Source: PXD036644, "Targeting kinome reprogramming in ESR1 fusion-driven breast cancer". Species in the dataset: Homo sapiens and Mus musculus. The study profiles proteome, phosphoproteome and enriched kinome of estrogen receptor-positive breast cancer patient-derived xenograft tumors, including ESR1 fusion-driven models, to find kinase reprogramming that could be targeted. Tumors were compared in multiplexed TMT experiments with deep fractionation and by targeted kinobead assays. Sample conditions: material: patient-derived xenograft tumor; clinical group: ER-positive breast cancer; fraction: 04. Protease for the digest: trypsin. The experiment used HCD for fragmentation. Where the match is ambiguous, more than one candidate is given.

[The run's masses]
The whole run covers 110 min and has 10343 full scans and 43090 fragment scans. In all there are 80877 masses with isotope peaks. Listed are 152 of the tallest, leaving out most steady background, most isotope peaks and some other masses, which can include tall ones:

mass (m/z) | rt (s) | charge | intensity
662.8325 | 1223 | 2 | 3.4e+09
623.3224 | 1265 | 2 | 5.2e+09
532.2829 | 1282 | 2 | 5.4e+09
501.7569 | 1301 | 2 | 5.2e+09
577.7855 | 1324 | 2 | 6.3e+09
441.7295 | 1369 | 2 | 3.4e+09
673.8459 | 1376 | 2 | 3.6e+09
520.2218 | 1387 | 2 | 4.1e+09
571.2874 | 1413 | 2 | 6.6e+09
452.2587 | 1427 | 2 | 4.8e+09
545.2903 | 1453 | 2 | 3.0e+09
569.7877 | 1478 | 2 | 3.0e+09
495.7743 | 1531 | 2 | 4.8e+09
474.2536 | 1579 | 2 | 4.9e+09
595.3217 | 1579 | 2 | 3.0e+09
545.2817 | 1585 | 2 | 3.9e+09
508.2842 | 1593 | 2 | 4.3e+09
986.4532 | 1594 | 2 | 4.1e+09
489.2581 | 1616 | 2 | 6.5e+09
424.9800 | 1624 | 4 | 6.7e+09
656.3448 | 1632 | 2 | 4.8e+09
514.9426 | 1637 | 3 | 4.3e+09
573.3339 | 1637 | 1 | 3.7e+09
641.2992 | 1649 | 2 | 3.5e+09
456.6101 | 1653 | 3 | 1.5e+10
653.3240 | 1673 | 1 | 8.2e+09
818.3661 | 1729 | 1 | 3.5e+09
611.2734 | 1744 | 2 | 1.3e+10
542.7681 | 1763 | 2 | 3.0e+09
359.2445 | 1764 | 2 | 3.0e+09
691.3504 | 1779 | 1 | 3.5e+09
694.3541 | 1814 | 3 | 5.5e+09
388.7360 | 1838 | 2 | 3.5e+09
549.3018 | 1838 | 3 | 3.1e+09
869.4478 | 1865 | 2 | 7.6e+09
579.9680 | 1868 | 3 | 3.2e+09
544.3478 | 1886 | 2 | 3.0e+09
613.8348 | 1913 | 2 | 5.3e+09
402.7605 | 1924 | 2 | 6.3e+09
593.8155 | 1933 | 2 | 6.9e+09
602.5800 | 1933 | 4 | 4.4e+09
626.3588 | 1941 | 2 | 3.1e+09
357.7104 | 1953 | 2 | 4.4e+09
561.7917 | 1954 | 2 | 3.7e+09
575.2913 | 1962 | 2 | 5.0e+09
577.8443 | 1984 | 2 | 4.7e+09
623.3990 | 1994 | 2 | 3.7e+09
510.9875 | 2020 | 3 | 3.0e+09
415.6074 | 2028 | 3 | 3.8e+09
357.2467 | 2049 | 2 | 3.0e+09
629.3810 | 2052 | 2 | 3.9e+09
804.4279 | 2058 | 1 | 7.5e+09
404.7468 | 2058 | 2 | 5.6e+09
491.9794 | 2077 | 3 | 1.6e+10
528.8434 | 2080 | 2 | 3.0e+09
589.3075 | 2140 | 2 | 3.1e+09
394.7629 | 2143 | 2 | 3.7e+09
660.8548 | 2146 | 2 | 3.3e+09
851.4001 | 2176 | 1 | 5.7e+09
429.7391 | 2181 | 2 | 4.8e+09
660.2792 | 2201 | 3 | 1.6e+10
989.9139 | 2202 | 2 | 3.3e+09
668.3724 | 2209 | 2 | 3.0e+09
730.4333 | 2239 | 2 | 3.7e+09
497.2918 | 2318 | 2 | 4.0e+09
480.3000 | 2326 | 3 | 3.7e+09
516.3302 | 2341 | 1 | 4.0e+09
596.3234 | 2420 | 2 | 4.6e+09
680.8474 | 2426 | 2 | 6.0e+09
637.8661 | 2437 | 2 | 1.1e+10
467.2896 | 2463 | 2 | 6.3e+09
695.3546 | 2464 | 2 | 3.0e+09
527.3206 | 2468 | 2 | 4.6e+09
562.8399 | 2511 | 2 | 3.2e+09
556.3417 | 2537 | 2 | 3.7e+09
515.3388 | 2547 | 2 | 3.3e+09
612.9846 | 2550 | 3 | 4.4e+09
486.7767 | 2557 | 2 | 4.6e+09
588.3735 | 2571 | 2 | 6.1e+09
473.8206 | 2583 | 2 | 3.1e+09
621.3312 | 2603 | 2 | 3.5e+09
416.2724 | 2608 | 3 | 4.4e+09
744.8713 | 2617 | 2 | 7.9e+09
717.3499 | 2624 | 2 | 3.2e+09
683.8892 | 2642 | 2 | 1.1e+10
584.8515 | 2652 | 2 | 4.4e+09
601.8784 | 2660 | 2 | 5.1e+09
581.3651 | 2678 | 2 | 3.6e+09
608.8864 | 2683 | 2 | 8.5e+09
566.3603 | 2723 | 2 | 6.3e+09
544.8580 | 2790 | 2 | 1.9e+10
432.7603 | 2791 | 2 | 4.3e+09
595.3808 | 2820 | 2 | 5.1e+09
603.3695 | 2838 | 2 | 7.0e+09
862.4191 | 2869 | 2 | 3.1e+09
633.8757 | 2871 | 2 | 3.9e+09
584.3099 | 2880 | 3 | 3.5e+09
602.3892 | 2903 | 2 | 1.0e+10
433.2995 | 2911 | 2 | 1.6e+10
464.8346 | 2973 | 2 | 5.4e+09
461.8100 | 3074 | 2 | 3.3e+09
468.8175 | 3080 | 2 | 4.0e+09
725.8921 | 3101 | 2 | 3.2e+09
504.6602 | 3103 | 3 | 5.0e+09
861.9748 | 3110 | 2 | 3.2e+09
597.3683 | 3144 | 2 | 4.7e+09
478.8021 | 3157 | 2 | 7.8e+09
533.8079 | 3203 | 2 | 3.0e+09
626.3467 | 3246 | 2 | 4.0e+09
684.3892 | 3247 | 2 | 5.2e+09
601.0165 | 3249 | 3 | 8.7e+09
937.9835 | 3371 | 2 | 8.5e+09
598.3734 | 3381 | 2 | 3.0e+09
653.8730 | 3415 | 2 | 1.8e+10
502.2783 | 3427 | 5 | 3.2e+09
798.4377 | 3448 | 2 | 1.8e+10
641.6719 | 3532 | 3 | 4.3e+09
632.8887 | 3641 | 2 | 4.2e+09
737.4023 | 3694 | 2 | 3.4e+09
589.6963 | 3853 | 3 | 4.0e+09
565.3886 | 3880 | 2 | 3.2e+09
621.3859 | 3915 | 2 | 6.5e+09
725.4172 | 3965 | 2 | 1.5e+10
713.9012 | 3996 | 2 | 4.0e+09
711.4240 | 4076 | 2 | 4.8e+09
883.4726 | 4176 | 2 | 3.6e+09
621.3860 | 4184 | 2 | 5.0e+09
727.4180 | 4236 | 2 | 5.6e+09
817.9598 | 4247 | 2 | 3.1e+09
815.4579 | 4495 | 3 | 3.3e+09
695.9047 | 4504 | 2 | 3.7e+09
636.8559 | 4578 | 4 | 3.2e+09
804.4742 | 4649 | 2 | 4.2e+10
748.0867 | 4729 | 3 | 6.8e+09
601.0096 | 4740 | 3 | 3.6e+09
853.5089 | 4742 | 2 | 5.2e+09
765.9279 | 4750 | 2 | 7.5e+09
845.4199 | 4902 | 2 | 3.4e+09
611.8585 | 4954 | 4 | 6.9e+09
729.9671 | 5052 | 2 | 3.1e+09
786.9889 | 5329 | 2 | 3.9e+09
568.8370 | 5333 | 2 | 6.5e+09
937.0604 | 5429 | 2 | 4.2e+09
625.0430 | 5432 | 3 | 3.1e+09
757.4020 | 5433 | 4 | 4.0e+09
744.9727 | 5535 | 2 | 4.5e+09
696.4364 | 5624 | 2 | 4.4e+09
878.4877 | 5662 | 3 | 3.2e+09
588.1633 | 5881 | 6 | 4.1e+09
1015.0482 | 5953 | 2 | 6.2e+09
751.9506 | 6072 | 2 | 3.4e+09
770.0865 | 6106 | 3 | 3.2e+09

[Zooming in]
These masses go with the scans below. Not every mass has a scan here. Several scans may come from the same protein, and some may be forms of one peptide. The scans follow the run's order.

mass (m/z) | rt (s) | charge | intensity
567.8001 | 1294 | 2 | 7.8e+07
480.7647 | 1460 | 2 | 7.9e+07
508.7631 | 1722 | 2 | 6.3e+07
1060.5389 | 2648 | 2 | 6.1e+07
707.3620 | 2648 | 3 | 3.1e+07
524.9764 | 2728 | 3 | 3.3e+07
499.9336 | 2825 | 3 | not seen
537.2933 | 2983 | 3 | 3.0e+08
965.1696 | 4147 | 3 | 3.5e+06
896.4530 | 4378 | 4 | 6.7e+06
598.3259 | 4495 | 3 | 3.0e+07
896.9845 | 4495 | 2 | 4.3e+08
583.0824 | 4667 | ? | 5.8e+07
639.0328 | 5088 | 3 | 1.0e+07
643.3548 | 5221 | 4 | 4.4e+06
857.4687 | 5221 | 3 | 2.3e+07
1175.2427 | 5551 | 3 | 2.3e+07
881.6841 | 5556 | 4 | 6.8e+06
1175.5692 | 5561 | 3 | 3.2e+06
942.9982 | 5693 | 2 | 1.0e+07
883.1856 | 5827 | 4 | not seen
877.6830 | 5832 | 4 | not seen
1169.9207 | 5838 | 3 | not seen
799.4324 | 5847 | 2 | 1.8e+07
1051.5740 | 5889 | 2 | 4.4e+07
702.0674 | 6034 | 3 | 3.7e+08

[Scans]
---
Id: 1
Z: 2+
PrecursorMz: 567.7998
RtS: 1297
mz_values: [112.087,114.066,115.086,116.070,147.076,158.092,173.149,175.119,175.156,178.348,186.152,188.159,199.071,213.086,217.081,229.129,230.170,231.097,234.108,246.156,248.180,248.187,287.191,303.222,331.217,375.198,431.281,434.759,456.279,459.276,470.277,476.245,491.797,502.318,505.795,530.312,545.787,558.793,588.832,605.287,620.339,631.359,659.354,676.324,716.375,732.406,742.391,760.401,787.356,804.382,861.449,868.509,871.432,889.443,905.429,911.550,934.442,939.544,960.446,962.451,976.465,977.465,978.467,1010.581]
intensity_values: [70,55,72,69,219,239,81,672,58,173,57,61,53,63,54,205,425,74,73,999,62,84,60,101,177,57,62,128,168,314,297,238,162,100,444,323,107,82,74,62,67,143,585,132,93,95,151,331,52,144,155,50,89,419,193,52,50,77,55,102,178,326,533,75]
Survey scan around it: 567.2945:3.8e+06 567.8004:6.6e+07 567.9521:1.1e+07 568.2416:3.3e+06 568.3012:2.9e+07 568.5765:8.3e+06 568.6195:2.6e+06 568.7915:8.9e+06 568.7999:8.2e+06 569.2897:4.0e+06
Possible peptides: {"(tmt)-TQAETEAR": "99%"}
From: Protein CIP2A (CIP2A, Q8TCG1, Homo sapiens)
Ions assigned:
mz,ion
246.16,y_2
175.12,y_1
659.35,b_4
230.17,intact tag
889.44,b_6
760.40,b_5
530.31,b_3
459.28,b_2
158.09,y_1-NH3
476.25,y_4
229.13,y_2-NH3
331.22,b_1
861.45,a_6
742.39,b_5-H2O
804.38,y_7
631.36,a_4
676.32,y_6
303.22,a_1
502.32,a_3
732.41,a_5
871.43,b_6-H2O
558.79,precursor-H2O^2
231.10,internal ET
112.09,Imm-R-NH3
213.09,internal ET-H2O
605.29,y_5
431.28,a_2
375.20,y_3
787.36,y_7-NH3

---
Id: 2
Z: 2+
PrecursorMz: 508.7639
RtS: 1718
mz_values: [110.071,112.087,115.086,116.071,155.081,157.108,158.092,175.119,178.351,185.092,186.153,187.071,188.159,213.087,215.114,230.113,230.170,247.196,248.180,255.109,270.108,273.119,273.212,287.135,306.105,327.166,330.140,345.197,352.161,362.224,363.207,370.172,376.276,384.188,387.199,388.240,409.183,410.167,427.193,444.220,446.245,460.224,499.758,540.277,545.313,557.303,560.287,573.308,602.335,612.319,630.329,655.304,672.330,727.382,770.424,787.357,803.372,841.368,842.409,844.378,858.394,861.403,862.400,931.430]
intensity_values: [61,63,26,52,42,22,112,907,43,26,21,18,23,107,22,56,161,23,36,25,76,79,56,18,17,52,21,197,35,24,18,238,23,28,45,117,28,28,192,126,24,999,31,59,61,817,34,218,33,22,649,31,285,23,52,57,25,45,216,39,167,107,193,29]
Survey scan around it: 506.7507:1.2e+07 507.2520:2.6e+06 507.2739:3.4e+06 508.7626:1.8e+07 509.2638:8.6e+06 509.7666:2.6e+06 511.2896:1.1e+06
Possible peptides: {"(tmt)-DDLGPDR": "99%"}
From: GTPase-activating protein and VPS9 domain-containing protein 1 (GAPVD1, Q14C86, Homo sapiens)
Ions assigned:
mz,ion
460.22,b_2
175.12,y_1
557.30,y_5
630.33,b_4
672.33,y_6
370.17,y_3-NH3
573.31,b_3
842.41,b_6
345.20,b_1
427.19,y_4-NH3
230.17,intact tag
444.22,y_4
158.09,y_1-NH3
213.09,internal PD
273.12,y_2-NH3
270.11,internal GPD
112.09,Imm-R-NH3
545.31,a_3
540.28,y_5-NH3
387.20,y_3
155.08,internal GP
602.34,a_4
655.30,y_6-NH3
499.76,precursor-H2O^2
185.09,internal PD-CO
727.38,b_5
612.32,b_4-H2O
157.11,y_1-H2O

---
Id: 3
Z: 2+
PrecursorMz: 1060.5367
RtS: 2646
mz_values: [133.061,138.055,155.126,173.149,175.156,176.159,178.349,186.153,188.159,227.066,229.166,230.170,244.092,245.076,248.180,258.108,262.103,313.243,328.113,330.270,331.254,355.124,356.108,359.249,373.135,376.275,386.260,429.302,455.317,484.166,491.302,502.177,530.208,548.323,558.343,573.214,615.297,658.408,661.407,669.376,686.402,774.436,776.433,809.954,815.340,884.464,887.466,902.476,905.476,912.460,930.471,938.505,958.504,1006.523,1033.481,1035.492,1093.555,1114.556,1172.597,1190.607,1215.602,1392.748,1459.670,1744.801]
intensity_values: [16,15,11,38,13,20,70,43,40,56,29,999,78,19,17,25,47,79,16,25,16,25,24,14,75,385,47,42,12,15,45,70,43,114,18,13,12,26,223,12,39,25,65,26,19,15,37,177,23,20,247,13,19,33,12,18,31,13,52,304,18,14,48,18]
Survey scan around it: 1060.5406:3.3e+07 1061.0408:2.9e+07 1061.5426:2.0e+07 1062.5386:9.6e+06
Possible peptides: {"(ac)-SDQEAK(tmt)PSTEDLGDK(tmt)": "99%"}
From: Small ubiquitin-related modifier 1 (SUMO1, P63165, Homo sapiens)
Ions assigned:
mz,ion
230.17,intact tag
376.28,y_1
1190.61,y_9
930.47,b_6
661.41,y_4
902.48,a_6
548.32,y_3
244.09,internal DQ
373.14,b_3
502.18,b_4
776.43,y_5
227.07,b_2-H2O
1172.60,y_9-H2O
1459.67,b_11
491.30,y_2
530.21,internal PSTED
429.30,internal AK(tmt)
686.40,internal QEAK(tmt)
887.47,y_6-H2O
1006.52,y_7
1093.56,y_8
809.95,y_11^2
258.11,internal QE
355.12,b_3-H2O
774.44,y_10^2
356.11,b_3-NH3
905.48,y_6
912.46,b_6-H2O
245.08,b_2
1744.80,b_14
1215.60,b_9
558.34,internal EAK(tmt)
484.17,b_4-H2O
359.25,y_1-NH3
573.21,b_5
938.51,y_13^2
1114.56,b_8
455.32,internal K(tmt)P

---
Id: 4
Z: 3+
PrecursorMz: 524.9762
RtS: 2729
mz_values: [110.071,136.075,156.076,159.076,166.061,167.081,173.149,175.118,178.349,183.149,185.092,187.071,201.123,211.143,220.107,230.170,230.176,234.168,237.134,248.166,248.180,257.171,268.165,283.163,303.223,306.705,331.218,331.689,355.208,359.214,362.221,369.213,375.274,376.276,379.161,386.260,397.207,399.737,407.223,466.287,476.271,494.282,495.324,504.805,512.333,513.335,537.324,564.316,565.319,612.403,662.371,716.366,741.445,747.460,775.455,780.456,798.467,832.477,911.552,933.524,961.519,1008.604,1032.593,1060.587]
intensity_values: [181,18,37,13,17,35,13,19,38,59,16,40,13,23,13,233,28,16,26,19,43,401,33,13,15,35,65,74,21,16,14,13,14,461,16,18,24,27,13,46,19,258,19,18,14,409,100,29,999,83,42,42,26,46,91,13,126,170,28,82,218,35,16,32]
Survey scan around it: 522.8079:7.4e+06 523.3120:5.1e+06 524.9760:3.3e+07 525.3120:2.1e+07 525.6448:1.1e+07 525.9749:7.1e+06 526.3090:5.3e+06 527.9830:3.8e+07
Possible peptides: {"(tmt)-TYAPIGEVHK(tmt)": "99%"}
From: Sarcoplasmic/endoplasmic reticulum calcium ATPase 2 (ATP2A2, P16615, Homo sapiens)
Ions assigned:
mz,ion
565.32,b_3
376.28,y_1
513.34,y_2
257.17,y_2^2
494.28,b_2
230.17,intact tag
961.52,b_7
110.07,Imm-H
832.48,b_6
798.47,y_5
537.32,a_3
775.46,b_5
612.40,y_3
933.52,a_7
331.22,b_1
183.15,internal PI-CO
466.29,a_2
747.46,a_5
662.37,b_4
187.07,internal GE
306.71,y_3^2
1008.60,y_7
268.17,internal PIG
1060.59,b_8
911.55,y_6
399.74,y_5^2
741.45,y_4
237.13,internal VH
397.21,internal PIGE
211.14,internal PI
495.32,y_2-H2O
476.27,b_2-H2O
504.81,y_7^2
136.08,Imm-Y
1032.59,a_8
303.22,a_1
362.22,y_4-H2O^2
780.46,y_5-H2O
159.08,internal GE-CO

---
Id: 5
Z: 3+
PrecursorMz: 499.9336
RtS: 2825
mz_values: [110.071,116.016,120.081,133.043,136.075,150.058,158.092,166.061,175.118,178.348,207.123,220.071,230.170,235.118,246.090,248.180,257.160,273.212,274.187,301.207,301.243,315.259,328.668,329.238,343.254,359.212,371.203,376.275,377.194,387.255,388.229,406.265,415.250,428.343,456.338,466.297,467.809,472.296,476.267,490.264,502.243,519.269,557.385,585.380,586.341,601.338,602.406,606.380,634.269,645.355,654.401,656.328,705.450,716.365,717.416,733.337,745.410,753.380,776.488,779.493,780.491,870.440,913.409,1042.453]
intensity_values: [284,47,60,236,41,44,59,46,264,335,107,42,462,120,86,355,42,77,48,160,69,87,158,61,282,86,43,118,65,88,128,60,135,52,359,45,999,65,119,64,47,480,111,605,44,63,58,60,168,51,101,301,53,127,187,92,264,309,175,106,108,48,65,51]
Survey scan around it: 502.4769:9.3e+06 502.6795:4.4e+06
Possible peptides: {"(tmt)-LLEC(cam)PHMNVR": "99%"}
From: Importin-4 (Ipo4, Q8VI75, Mus musculus)
Ions assigned:
mz,ion
585.38,b_3
519.27,y_4
230.17,intact tag
456.34,b_2
753.38,y_6
656.33,y_5
110.07,Imm-H
343.25,b_1
745.41,b_4
175.12,y_1
133.04,Imm-C(cam)
717.42,a_4
328.67,y_5^2
388.23,y_3
235.12,internal PH
557.39,a_3
207.12,internal PH-CO
315.26,a_1
246.09,internal MN
913.41,y_7
377.19,y_6^2
490.26,b_6^2
158.09,y_1-NH3
428.34,a_2
1042.45,y_8
274.19,y_2
502.24,y_4-NH3
371.20,y_3-NH3
257.16,y_2-NH3

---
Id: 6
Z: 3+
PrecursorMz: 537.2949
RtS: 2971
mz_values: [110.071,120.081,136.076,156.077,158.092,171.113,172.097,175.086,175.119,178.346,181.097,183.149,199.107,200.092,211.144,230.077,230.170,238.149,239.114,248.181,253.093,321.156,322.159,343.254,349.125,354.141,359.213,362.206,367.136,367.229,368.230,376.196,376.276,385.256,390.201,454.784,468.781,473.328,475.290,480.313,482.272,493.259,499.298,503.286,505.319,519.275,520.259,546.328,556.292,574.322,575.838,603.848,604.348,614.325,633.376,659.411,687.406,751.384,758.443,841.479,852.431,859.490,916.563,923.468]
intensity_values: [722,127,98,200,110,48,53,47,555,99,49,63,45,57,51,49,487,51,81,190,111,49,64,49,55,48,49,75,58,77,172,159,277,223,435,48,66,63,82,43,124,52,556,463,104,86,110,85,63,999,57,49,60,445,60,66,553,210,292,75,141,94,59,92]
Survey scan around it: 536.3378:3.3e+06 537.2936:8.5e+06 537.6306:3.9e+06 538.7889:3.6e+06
Possible peptides: {"(tmt)-C(cam)LALATHDNPLR": "99%"}
From: Sarcoplasmic/endoplasmic reticulum calcium ATPase 2 (ATP2A2, P16615, Homo sapiens)
Ions assigned:
mz,ion
574.32,b_3
110.07,Imm-H
499.30,y_4
175.12,y_1
687.41,b_4
230.17,intact tag
503.29,b_2
614.33,y_5
390.20,b_1
758.44,b_5
385.26,y_3
751.38,y_6
368.23,y_3-NH3
376.20,y_6^2
852.43,y_7
482.27,y_4-NH3
253.09,internal HD
158.09,y_1-NH3
859.49,b_6
923.47,y_8
546.33,a_3
475.29,a_2
239.11,internal TH
362.21,a_1
841.48,b_6-H2O
659.41,a_4
556.29,b_8^2
183.15,internal PL-CO
367.14,internal HDN
211.14,internal PL
230.08,internal DN
354.14,internal THD

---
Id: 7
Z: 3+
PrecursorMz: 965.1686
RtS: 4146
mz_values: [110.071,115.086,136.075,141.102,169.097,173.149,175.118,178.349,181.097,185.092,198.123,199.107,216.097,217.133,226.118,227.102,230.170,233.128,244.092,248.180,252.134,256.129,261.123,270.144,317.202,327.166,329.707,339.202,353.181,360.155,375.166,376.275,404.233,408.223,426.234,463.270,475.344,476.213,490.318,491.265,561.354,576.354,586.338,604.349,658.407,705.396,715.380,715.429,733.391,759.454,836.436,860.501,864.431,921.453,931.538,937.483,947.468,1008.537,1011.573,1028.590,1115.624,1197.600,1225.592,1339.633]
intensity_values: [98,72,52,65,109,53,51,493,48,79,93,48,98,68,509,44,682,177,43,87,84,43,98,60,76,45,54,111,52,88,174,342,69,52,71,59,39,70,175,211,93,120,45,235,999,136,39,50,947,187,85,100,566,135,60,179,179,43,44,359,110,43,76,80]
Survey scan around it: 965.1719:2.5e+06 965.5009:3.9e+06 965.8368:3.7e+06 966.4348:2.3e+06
Possible peptides: {"(tmt)-SSSLEMTPYNTPQLSPATTPANK(tmt)": "99%"}
From: GTPase-activating protein and VPS9 domain-containing protein 1 (GAPVD1, Q14C86, Homo sapiens)
Ions assigned:
mz,ion
658.41,y_4
733.39,b_5
230.17,intact tag
864.43,b_6
226.12,internal PQ
1028.59,y_8
376.28,y_1
604.35,b_4
491.27,b_3
759.45,y_5
947.47,b_7-H2O
233.13,internal PY-CO
490.32,y_2
375.17,internal PYN
705.40,a_5
576.35,a_4
339.20,internal PQL
1115.62,y_9
169.10,internal PA
860.50,y_6
261.12,internal PY
216.10,internal NT
561.35,y_3
198.12,internal PQ-CO
836.44,a_6
252.13,internal PAT-H2O
1339.63,b_10
185.09,internal SP
317.20,b_1
1225.59,b_9
426.23,internal PQLS
476.21,internal TPYN
404.23,b_2
141.10,internal PA-CO
931.54,y_7
270.14,internal PAT
463.27,a_3
329.71,y_4^2
136.08,Imm-Y
181.10,internal TP-H2O
199.11,internal TP
327.17,internal TPQ
586.34,b_4-H2O
1011.57,y_8-NH3
1197.60,a_9
256.13,internal SPA
715.38,b_5-H2O

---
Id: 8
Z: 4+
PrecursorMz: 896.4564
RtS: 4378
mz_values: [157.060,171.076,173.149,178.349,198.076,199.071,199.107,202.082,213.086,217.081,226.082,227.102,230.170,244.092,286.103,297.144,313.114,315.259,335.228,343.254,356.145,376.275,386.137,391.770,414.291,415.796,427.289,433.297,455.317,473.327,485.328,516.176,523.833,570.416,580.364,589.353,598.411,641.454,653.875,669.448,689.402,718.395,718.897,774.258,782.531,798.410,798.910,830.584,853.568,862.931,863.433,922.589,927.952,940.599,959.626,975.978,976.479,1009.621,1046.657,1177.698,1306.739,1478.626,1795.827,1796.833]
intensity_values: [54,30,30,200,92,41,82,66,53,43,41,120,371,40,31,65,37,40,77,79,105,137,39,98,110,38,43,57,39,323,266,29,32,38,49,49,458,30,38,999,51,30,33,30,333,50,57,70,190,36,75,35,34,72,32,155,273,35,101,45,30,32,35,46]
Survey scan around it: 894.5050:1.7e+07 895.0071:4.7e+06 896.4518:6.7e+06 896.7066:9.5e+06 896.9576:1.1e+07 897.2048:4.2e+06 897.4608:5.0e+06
Possible peptides: {"(tmt)-LAALALASSENSSSTPEEC(cam)EEMSEK(tmt)PK(tmt)": "99%"}
From: Nucleolar protein 56 (NOP56, O00567, Homo sapiens)
Ions assigned:
mz,ion
669.45,b_5
598.41,b_4
230.17,intact tag
782.53,b_6
473.33,y_2
976.48,y_12^2 M+1
485.33,b_3
853.57,b_7
975.98,y_12^2
376.28,y_1
227.10,internal PE
414.29,b_2
356.15,internal PEE
1046.66,y_5
199.11,internal TP
343.25,b_1
863.43,y_10^2 M+1
940.60,b_8
830.58,y_3
202.08,internal NS
798.91,y_9^2 M+1
798.41,y_9^2
589.35,y_6^2
1177.70,y_6
217.08,internal SE
199.07,internal SE-H2O
226.08,internal EN-H2O
244.09,internal EN
315.26,a_1
455.32,y_2-H2O
570.42,a_4
653.88,y_7^2
415.80,y_3^2
862.93,y_10^2
922.59,b_8-H2O
1009.62,b_9-H2O
718.90,y_8^2 M+1
959.63,y_4
523.83,y_5^2
1306.74,y_7
641.45,a_5
718.40,y_8^2
774.26,internal PEEC(cam)EE
516.18,internal PEEC(cam)

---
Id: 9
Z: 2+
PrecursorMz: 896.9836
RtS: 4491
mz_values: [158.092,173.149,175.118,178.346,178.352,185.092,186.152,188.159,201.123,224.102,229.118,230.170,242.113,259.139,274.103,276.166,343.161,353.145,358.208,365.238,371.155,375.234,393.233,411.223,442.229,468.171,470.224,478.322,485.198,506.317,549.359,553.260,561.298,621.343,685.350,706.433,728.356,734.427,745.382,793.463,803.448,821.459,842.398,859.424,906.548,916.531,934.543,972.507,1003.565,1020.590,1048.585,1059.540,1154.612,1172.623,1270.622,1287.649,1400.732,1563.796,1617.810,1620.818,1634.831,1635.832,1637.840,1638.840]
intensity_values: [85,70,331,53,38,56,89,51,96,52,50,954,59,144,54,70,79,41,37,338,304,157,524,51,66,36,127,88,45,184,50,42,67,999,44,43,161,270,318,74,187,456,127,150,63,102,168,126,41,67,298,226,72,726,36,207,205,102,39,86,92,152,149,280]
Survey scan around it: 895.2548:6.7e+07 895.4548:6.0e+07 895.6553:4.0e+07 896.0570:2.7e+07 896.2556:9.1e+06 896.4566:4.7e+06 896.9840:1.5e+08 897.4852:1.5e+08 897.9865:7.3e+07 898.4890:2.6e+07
Possible peptides: {"(tmt)-YLDLSLNPSGEVTR": "99%"}
From: CD166 antigen (ALCAM, Q13740, Homo sapiens)
Ions assigned:
mz,ion
621.34,b_3
230.17,intact tag
1172.62,y_11
393.23,b_1
821.46,b_5
365.24,a_1
175.12,y_1
745.38,y_7
371.16,internal PSGE
1048.59,b_7
734.43,b_4
1059.54,y_10
1287.65,y_12
1400.73,y_13
803.45,b_5-H2O
506.32,b_2
934.54,b_6
728.36,y_7-NH3
375.23,y_3
859.42,y_8
259.14,y_2-NH3
470.22,internal PSGEV
842.40,y_8-NH3
972.51,y_9
916.53,b_6-H2O
201.12,internal LS
478.32,a_2
158.09,y_1-NH3
793.46,a_5
1154.61,y_11-H2O
276.17,y_2
561.30,y_5
1020.59,a_7
906.55,a_6
242.11,internal PSG
185.09,internal PS
274.10,internal SGE
224.10,internal PSG-H2O
229.12,internal LD
706.43,a_4
358.21,y_3-NH3
1270.62,y_12-NH3

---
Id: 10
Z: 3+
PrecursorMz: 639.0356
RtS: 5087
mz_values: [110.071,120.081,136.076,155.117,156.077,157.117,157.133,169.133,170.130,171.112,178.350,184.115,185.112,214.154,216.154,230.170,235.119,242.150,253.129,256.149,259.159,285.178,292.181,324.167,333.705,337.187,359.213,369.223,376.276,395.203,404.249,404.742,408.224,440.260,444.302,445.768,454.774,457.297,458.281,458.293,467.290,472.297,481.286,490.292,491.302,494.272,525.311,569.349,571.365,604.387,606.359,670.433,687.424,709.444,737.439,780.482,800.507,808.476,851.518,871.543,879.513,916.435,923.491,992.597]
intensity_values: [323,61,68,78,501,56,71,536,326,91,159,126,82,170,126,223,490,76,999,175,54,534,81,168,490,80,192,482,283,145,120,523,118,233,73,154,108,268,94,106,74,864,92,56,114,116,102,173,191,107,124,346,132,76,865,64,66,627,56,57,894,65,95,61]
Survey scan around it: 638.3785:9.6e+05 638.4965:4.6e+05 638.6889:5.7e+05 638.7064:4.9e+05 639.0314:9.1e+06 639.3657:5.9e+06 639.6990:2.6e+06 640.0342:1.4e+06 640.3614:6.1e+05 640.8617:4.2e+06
Possible peptides: {"(tmt)-ELPPAAAIGATSLVAAPH": "90%"}
From: GTPase-activating protein and VPS9 domain-containing protein 1 (GAPVD1, Q14C86, Homo sapiens)
Ions assigned:
mz,ion
253.13,y_2
879.51,b_7
737.44,b_5
472.30,b_2
808.48,b_6
156.08,y_1
235.12,y_2-H2O
110.07,Imm-H
230.17,intact tag
359.21,b_1
569.35,b_3
324.17,y_3
395.20,y_4
408.22,internal PPAAA
494.27,y_5
923.49,y_10
171.11,internal IG
337.19,internal PPAA
709.44,a_5
242.15,internal AIG
444.30,a_2
780.48,a_6
992.60,b_8
851.52,a_7

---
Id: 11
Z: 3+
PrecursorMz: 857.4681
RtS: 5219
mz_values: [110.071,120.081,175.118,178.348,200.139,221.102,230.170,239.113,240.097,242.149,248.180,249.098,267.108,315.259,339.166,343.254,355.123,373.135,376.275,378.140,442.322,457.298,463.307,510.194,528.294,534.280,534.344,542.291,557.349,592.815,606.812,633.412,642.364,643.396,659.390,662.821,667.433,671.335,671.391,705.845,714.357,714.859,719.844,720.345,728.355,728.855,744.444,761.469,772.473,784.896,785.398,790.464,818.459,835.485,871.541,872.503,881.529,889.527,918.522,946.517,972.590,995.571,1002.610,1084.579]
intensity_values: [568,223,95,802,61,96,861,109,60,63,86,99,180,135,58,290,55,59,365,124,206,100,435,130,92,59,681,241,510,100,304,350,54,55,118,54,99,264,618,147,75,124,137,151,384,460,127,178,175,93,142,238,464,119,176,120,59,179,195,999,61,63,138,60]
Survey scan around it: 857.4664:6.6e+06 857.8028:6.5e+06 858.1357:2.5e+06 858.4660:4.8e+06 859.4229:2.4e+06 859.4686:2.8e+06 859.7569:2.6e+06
Possible peptides: {"(tmt)-LVDNFQHEENLLQQVASK(tmt)": "99%"}
From: E3 ubiquitin-protein ligase TRIP12 (TRIP12, Q14669, Homo sapiens)
Ions assigned:
mz,ion
946.52,b_6
230.17,intact tag
534.34,y_3
671.39,b_4
110.07,Imm-H
557.35,b_3
818.46,b_5
728.86,b_10^2 M+1
463.31,y_2
728.36,b_10^2
376.28,y_1
633.41,y_4
606.81,b_8^2
343.25,b_1
671.34,b_9^2
542.29,b_7^2
790.46,a_5
120.08,Imm-F
442.32,b_2
918.52,a_6
267.11,internal HE
889.53,y_6
761.47,y_5
720.35,b_10-NH3^2 M+1
785.40,b_11^2 M+1
1002.61,y_7
719.84,b_10-NH3^2
315.26,a_1
510.19,internal HEEN
744.44,y_5-NH3
872.50,y_6-NH3
239.11,internal HE-CO
249.10,internal HE-H2O
784.90,b_11^2
242.15,internal LQ
373.14,internal EEN
355.12,internal EEN-H2O
643.40,a_4
662.82,b_9-NH3^2

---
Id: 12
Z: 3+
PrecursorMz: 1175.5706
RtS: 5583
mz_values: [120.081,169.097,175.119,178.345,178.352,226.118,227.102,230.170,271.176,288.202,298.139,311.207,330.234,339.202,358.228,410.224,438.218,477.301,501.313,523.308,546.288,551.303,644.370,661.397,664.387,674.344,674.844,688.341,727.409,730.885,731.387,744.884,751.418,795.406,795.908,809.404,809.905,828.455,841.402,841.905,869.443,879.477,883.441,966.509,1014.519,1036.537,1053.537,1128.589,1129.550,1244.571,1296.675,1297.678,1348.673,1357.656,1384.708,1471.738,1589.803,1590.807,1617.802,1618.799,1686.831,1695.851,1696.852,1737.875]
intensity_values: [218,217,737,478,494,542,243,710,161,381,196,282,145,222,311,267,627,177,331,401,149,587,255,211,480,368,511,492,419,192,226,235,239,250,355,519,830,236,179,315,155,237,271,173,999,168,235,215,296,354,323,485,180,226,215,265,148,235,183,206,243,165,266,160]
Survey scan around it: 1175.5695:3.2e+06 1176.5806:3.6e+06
Possible peptides: {"(tmt)-QFRPPM(ox)GGYC(cam)IEFPAGLIDDGETPEAAALR selected as M+1": "35%"}
From: ADP-sugar pyrophosphatase (NUDT5, Q9UKK9, Homo sapiens), if the peptide is right
Ions assigned:
mz,ion
1014.52,y_10
175.12,y_1
230.17,intact tag
226.12,internal PAG
727.41,y_7
288.20,y_2
1244.57,y_12
501.31,y_5
841.91,b_12^2 M+1
358.23,b_1
1129.55,y_11
1696.85,y_17 M+1
644.37,b_3-NH3
828.46,y_8
1357.66,y_13
339.20,internal PAGL
120.08,Imm-F
661.40,b_3
1618.80,b_12-CH4SO M+1
298.14,internal PEA
1617.80,b_12-CH4SO
841.40,b_12^2
477.30,a_2
1695.85,y_17
271.18,y_2-NH3
330.23,a_1

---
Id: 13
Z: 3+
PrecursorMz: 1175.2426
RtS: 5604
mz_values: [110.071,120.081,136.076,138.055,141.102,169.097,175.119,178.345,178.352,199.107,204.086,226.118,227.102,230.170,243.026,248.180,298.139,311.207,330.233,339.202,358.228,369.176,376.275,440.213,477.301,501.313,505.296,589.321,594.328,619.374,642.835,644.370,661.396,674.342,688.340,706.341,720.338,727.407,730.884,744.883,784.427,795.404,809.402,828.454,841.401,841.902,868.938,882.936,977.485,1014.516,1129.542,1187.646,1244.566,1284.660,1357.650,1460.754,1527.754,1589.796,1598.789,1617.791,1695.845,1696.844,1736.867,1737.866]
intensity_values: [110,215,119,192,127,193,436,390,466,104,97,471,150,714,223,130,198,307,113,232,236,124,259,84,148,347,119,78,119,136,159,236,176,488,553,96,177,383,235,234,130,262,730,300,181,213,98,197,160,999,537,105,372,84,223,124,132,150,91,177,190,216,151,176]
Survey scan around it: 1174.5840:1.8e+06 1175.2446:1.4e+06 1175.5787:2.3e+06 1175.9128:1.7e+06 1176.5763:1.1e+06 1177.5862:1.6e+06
Possible peptides: {"(tmt)-QFRPPM(ox)GGYC(cam)IEFPAGLIDDGETPEAAALR": "99%"}
From: ADP-sugar pyrophosphatase (NUDT5, Q9UKK9, Homo sapiens)
Ions assigned:
mz,ion
1014.52,y_10
230.17,intact tag
1129.54,y_11
226.12,internal PAG
175.12,y_1
727.41,y_7
1244.57,y_12
501.31,y_5
828.45,y_8
358.23,b_1
644.37,b_3-NH3
339.20,internal PAGL
1357.65,y_13
1696.84,y_17 M+1
120.08,Imm-F
841.90,b_12^2 M+1
298.14,internal PEA
1695.85,y_17
841.40,b_12^2
720.34,b_10^2
1617.79,b_12-CH4SO
661.40,b_3
977.49,y_19-H2O^2
477.30,a_2
1527.75,y_15
369.18,internal PEAA
505.30,b_2
136.08,Imm-Y
330.23,a_1
1598.79,y_16
440.21,internal PEAAA

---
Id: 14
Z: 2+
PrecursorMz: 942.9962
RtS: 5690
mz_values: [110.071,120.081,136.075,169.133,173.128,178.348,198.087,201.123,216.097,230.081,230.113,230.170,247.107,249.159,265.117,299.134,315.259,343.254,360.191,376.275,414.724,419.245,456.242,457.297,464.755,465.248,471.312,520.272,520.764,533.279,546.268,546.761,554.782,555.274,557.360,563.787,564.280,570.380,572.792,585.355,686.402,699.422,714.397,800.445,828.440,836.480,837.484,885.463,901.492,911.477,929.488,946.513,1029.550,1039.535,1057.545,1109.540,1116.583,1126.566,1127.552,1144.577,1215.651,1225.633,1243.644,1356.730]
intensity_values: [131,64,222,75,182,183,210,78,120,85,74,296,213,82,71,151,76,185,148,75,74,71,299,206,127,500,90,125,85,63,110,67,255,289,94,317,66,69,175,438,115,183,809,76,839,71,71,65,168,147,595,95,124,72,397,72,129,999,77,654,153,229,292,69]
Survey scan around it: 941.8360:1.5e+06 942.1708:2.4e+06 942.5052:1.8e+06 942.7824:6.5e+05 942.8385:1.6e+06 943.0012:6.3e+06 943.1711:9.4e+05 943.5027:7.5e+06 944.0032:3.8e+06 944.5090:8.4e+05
Possible peptides: {"(tmt)-LNQENTQSVIYTVF": "99%"}
From: GTPase-activating protein and VPS9 domain-containing protein 1 (GAPVD1, Q14C86, Homo sapiens)
Ions assigned:
mz,ion
1126.57,b_8-H2O
828.44,b_5
714.40,b_4
1144.58,b_8
929.49,b_6
585.36,b_3
1057.55,b_7
230.17,intact tag
1243.64,b_9
1225.63,b_9-H2O
136.08,Imm-Y
247.11,internal YT-H2O
198.09,internal NT-H2O
457.30,b_2
343.25,b_1
173.13,internal TV-CO
901.49,a_6
1215.65,a_9
911.48,b_6-H2O
1116.58,a_8
1029.55,a_7
216.10,internal NT
686.40,a_4
557.36,a_3
201.12,internal TV
1127.55,b_8-NH3
315.26,a_1
800.45,a_5
230.11,internal TQ
1039.54,b_7-H2O
265.12,internal YT
1356.73,b_10
120.08,Imm-F

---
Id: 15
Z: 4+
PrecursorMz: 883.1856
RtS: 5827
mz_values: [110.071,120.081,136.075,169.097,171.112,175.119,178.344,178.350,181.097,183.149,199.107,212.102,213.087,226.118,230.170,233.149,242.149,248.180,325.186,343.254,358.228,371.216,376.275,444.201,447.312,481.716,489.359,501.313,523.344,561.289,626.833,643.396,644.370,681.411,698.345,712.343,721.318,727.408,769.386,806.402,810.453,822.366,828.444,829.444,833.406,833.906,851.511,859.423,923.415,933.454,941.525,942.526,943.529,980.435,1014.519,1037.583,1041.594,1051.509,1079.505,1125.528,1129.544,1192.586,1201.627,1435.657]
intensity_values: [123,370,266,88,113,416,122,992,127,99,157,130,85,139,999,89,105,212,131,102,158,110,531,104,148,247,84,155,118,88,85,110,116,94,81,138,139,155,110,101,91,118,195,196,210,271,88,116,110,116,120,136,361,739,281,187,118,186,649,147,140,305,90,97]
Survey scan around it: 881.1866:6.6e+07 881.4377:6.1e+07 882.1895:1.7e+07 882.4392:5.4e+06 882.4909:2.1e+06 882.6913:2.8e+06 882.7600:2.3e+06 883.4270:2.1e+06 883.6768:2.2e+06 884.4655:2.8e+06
Possible peptides: {"(tmt)-QFRPPMGGYC(cam)IEFPAGLIDDGETPEAAALR with a sodium ion in place of a proton (+21.982 Da); the site is not settled": "40%"}
From: ADP-sugar pyrophosphatase (NUDT5, Q9UKK9, Homo sapiens), if the peptide is right
Ions assigned:
mz,ion
230.17,intact tag
175.12,y_1
120.08,Imm-F
1014.52,y_10
833.91,b_12^2 M+1
136.08,Imm-Y
833.41,b_12^2
358.23,b_1
727.41,y_7
501.31,y_5
1125.53,y_21-NH3^2
1129.54,y_11
226.12,internal PAG
712.34,b_10^2
644.37,b_3-NH3
859.42,y_17^2
371.22,b_4-NH3^2
242.15,internal AGL
810.45,y_8-H2O

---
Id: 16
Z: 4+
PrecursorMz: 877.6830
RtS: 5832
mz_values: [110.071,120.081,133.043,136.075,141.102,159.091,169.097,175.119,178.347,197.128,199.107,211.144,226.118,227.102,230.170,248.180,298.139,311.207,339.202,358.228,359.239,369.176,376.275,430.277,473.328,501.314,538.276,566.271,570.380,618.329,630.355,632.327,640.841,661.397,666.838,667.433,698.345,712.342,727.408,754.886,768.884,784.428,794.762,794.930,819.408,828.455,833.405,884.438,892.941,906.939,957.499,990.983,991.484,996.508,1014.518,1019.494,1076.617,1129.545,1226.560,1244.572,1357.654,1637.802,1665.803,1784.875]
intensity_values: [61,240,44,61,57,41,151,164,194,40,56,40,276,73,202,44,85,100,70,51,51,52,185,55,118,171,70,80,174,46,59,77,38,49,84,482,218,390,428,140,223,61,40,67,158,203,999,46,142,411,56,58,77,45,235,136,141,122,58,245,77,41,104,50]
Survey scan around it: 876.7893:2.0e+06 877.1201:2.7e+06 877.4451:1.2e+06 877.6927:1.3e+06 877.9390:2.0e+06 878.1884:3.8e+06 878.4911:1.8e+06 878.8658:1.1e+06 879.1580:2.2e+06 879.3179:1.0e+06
Compared with scan 13, the neutral mass is about 16.00 Da lighter. Shared peaks include that scan's y_1, y_5, y_7, y_8, y_10, y_11, y_12 and y_13. Shifted by that mass, divided by the ion's charge: that scan's b_10^2 to 712.34, b_12^2 to 833.41.
Possible peptides: {"(tmt)-QFRPPMGGYC(cam)IEFPAGLIDDGETPEAAALR": "99%"}
From: ADP-sugar pyrophosphatase (NUDT5, Q9UKK9, Homo sapiens)
Ions assigned:
mz,ion
833.41,b_12^2
727.41,y_7
906.94,b_13^2
712.34,b_10^2
226.12,internal PAG
1244.57,y_12
120.08,Imm-F
1014.52,y_10
768.88,b_11^2
828.46,y_8
230.17,intact tag
501.31,y_5
175.12,y_1
169.10,internal PA
1019.49,b_16^2
1129.55,y_11
1665.80,b_12
298.14,internal PEA
632.33,b_9^2
991.48,b_15^2 M+1
1357.65,y_13
227.10,internal PE
339.20,internal PAGL
136.08,Imm-Y
630.36,y_6
990.98,b_15^2
1226.56,y_12-H2O
141.10,internal PA-CO
199.11,internal TP
957.50,y_9
430.28,y_4
369.18,internal PEAA
359.24,y_3
358.23,b_1
661.40,b_3
996.51,y_10-H2O
133.04,Imm-C(cam)
1637.80,a_12

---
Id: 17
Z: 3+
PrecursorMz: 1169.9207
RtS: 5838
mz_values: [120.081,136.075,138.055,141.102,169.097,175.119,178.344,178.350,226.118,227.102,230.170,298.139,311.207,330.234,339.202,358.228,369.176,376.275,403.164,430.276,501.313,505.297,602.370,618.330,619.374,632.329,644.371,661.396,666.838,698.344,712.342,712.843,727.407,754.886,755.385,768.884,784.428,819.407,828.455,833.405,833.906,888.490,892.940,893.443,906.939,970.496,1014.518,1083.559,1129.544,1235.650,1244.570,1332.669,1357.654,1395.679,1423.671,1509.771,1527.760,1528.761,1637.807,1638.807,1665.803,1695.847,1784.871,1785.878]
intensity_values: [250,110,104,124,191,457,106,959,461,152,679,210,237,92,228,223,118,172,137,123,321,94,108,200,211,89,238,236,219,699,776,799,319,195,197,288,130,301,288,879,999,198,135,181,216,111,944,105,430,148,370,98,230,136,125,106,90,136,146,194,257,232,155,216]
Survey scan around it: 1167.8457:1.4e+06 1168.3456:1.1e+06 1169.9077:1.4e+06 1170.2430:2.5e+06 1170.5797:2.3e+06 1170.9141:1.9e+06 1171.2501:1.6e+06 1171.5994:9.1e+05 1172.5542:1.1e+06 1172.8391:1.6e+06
Same neutral mass as scan 16, in a different charge state and at about the same time. The peaks in common include scan 16's y_4, y_5, y_7, y_8, y_10, y_11, y_12 and y_13.
Possible peptides: {"(tmt)-QFRPPMGGYC(cam)IEFPAGLIDDGETPEAAALR": "90%"}
From: ADP-sugar pyrophosphatase (NUDT5, Q9UKK9, Homo sapiens)
Ions assigned:
mz,ion
833.91,b_12^2 M+1
1014.52,y_10
833.41,b_12^2
712.84,b_10^2 M+1
712.34,b_10^2
230.17,intact tag
226.12,internal PAG
175.12,y_1
1129.54,y_11
1244.57,y_12
501.31,y_5
727.41,y_7
828.46,y_8
768.88,b_11^2
1665.80,b_12
120.08,Imm-F
644.37,b_3-NH3
661.40,b_3
1695.85,y_17
1357.65,y_13
339.20,internal PAGL
358.23,b_1
906.94,b_13^2
298.14,internal PEA
755.39,y_15-H2O^2
1638.81,a_12 M+1
169.10,internal PA
227.10,internal PE
1637.81,a_12
403.16,internal C(cam)IE
1528.76,y_15 M+1
1395.68,a_10
1423.67,b_10
141.10,internal PA-CO
430.28,y_4
369.18,internal PEAA
136.08,Imm-Y
1083.56,b_8-NH3
505.30,b_2
330.23,a_1
1527.76,y_15
632.33,b_9^2

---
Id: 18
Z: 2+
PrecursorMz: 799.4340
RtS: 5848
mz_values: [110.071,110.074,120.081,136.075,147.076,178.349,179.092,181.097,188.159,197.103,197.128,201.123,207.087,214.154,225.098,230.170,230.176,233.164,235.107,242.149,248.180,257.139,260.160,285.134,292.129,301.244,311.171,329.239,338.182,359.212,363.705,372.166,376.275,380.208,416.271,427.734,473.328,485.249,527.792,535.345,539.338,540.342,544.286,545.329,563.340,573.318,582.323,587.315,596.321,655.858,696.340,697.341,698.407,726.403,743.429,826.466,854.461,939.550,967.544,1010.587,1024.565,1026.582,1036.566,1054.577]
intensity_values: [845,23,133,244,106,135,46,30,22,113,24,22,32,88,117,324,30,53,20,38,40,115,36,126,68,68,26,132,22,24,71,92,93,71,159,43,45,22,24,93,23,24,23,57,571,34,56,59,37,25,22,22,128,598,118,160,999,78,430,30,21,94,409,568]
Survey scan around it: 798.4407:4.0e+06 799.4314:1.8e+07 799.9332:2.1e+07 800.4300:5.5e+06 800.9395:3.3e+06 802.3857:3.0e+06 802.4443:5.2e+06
Possible peptides: {"(tmt)-VSFYQLSHFLQ": "99%"}
From: Sarcoplasmic/endoplasmic reticulum calcium ATPase 2 (ATP2A2, P16615, Homo sapiens)
Ions assigned:
mz,ion
854.46,b_5
110.07,Imm-H
726.40,b_4
563.34,b_3
1054.58,b_7
967.54,b_6
1036.57,b_7-H2O
230.17,intact tag
136.08,Imm-Y
826.47,a_5
416.27,b_2
120.08,Imm-F
329.24,b_1
698.41,a_4
285.13,internal HF
225.10,internal SH
257.14,internal HF-CO
197.10,internal SH-CO
147.08,y_1
1026.58,a_7
535.35,a_3
372.17,internal SHF
939.55,a_6
301.24,a_1
292.13,internal YQ
587.32,b_8-H2O^2
545.33,b_3-H2O
427.73,y_7-H2O^2
242.15,y_2-H2O
596.32,b_8^2
260.16,y_2
207.09,internal SH-H2O
544.29,y_4
485.25,internal LSHF
338.18,internal LSH
201.12,internal LS
235.11,internal SF

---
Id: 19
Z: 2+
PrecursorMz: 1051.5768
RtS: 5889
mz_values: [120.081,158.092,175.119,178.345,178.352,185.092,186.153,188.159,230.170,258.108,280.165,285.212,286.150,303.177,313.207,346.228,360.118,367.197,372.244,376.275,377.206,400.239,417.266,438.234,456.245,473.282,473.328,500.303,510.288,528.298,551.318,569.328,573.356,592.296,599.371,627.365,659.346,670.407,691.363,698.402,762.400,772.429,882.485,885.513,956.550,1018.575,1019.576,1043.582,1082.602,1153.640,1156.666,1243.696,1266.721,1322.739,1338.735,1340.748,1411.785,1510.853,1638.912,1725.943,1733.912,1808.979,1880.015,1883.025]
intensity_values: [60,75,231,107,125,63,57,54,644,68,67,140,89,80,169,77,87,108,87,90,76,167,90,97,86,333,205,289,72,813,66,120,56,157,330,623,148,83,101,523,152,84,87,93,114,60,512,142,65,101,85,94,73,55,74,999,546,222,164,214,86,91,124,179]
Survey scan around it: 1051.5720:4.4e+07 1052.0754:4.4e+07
Possible peptides: {"(tmt)-M(ox)SQVAPSLSALIGEAVGAR": "99%"}
From: Nucleolar protein 56 (NOP56, O00567, Homo sapiens)
Ions assigned:
mz,ion
1340.75,y_14
528.30,b_3-CH4SO
230.17,intact tag
627.37,b_4-CH4SO
1411.79,y_15
698.40,b_5-CH4SO
1019.58,precursor-CH4SO^2
473.28,y_5
175.12,y_1
1510.85,y_16
1725.94,y_18
400.24,b_2-CH4SO
1638.91,y_17
592.30,b_3
762.40,b_5
659.35,y_7
1043.58,y_11
569.33,internal PSLSAL
956.55,y_10
691.36,b_4
1153.64,b_10-CH4SO
1243.70,y_13
885.51,y_9
286.15,y_3-NH3
882.49,b_7-CH4SO
456.25,internal PSLSA
1156.67,y_12
772.43,y_8
303.18,y_3
377.21,b_1
158.09,y_1-NH3
1266.72,b_11-CH4SO
258.11,internal GEA
1082.60,b_9-CH4SO
1322.74,y_14-H2O

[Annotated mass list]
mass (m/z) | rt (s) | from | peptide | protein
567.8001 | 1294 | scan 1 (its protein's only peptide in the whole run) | (tmt)-TQAETEAR | CIP2A (rests on one peptide)
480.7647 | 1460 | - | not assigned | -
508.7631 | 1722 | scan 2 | (tmt)-DDLGPDR | GAPVD1
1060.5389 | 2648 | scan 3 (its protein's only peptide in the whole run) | (ac)-SDQEAK(tmt)PSTEDLGDK(tmt) | SUMO1 (rests on one peptide)
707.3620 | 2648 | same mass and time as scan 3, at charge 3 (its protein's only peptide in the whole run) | (ac)-SDQEAK(tmt)PSTEDLGDK(tmt) | SUMO1 (rests on one peptide)
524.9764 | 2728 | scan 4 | (tmt)-TYAPIGEVHK(tmt) | ATP2A2
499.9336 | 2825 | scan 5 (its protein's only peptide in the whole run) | (tmt)-LLEC(cam)PHMNVR | Ipo4 (rests on one peptide)
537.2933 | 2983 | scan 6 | (tmt)-C(cam)LALATHDNPLR | ATP2A2
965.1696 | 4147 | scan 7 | (tmt)-SSSLEMTPYNTPQLSPATTPANK(tmt) | GAPVD1
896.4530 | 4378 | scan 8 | (tmt)-LAALALASSENSSSTPEEC(cam)EEMSEK(tmt)PK(tmt) | NOP56
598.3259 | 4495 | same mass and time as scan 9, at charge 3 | (tmt)-YLDLSLNPSGEVTR | ALCAM
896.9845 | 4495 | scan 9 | (tmt)-YLDLSLNPSGEVTR | ALCAM
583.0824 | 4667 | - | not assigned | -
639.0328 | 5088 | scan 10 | (tmt)-ELPPAAAIGATSLVAAPH | GAPVD1
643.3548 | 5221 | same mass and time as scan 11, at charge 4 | (tmt)-LVDNFQHEENLLQQVASK(tmt) | TRIP12
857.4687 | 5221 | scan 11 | (tmt)-LVDNFQHEENLLQQVASK(tmt) | TRIP12
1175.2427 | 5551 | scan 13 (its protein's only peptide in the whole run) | (tmt)-QFRPPM(ox)GGYC(cam)IEFPAGLIDDGETPEAAALR | NUDT5 (rests on one peptide)
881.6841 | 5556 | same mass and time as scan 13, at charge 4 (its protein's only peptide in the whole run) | (tmt)-QFRPPM(ox)GGYC(cam)IEFPAGLIDDGETPEAAALR | NUDT5 (rests on one peptide)
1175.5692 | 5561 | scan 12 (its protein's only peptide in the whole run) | (tmt)-QFRPPM(ox)GGYC(cam)IEFPAGLIDDGETPEAAALR selected as M+1 (only a guess) | NUDT5, if the peptide is right (rests on one peptide)
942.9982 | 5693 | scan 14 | (tmt)-LNQENTQSVIYTVF | GAPVD1
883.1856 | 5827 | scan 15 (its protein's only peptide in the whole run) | (tmt)-QFRPPMGGYC(cam)IEFPAGLIDDGETPEAAALR + a sodium ion in place of a proton (+21.982 Da) (site open) (only a guess) | NUDT5, if the peptide is right (rests on one peptide)
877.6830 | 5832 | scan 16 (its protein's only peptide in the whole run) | (tmt)-QFRPPMGGYC(cam)IEFPAGLIDDGETPEAAALR | NUDT5 (rests on one peptide)
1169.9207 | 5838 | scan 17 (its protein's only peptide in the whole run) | (tmt)-QFRPPMGGYC(cam)IEFPAGLIDDGETPEAAALR | NUDT5 (rests on one peptide)
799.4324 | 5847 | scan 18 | (tmt)-VSFYQLSHFLQ | ATP2A2
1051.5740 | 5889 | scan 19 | (tmt)-M(ox)SQVAPSLSALIGEAVGAR | NOP56
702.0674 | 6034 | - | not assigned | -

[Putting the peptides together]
- Scans 2, 7, 10 and 14: 4 peptides of GTPase-activating protein and VPS9 domain-containing protein 1 (GAPVD1, Q14C86, Homo sapiens). These scans cover residues 120-133, 452-474, 928-945 and 1004-1010 of its 1478 residues.
- Scans 4, 6 and 18: 3 peptides of Sarcoplasmic/endoplasmic reticulum calcium ATPase 2 (ATP2A2, P16615, Homo sapiens). These scans cover residues 388-397, 560-571 and 864-874 of its 1042 residues.
- Scans 8 and 19: 2 peptides of Nucleolar protein 56 (NOP56, O00567, Homo sapiens). These scans cover residues 289-307 and 454-480 of its 594 residues.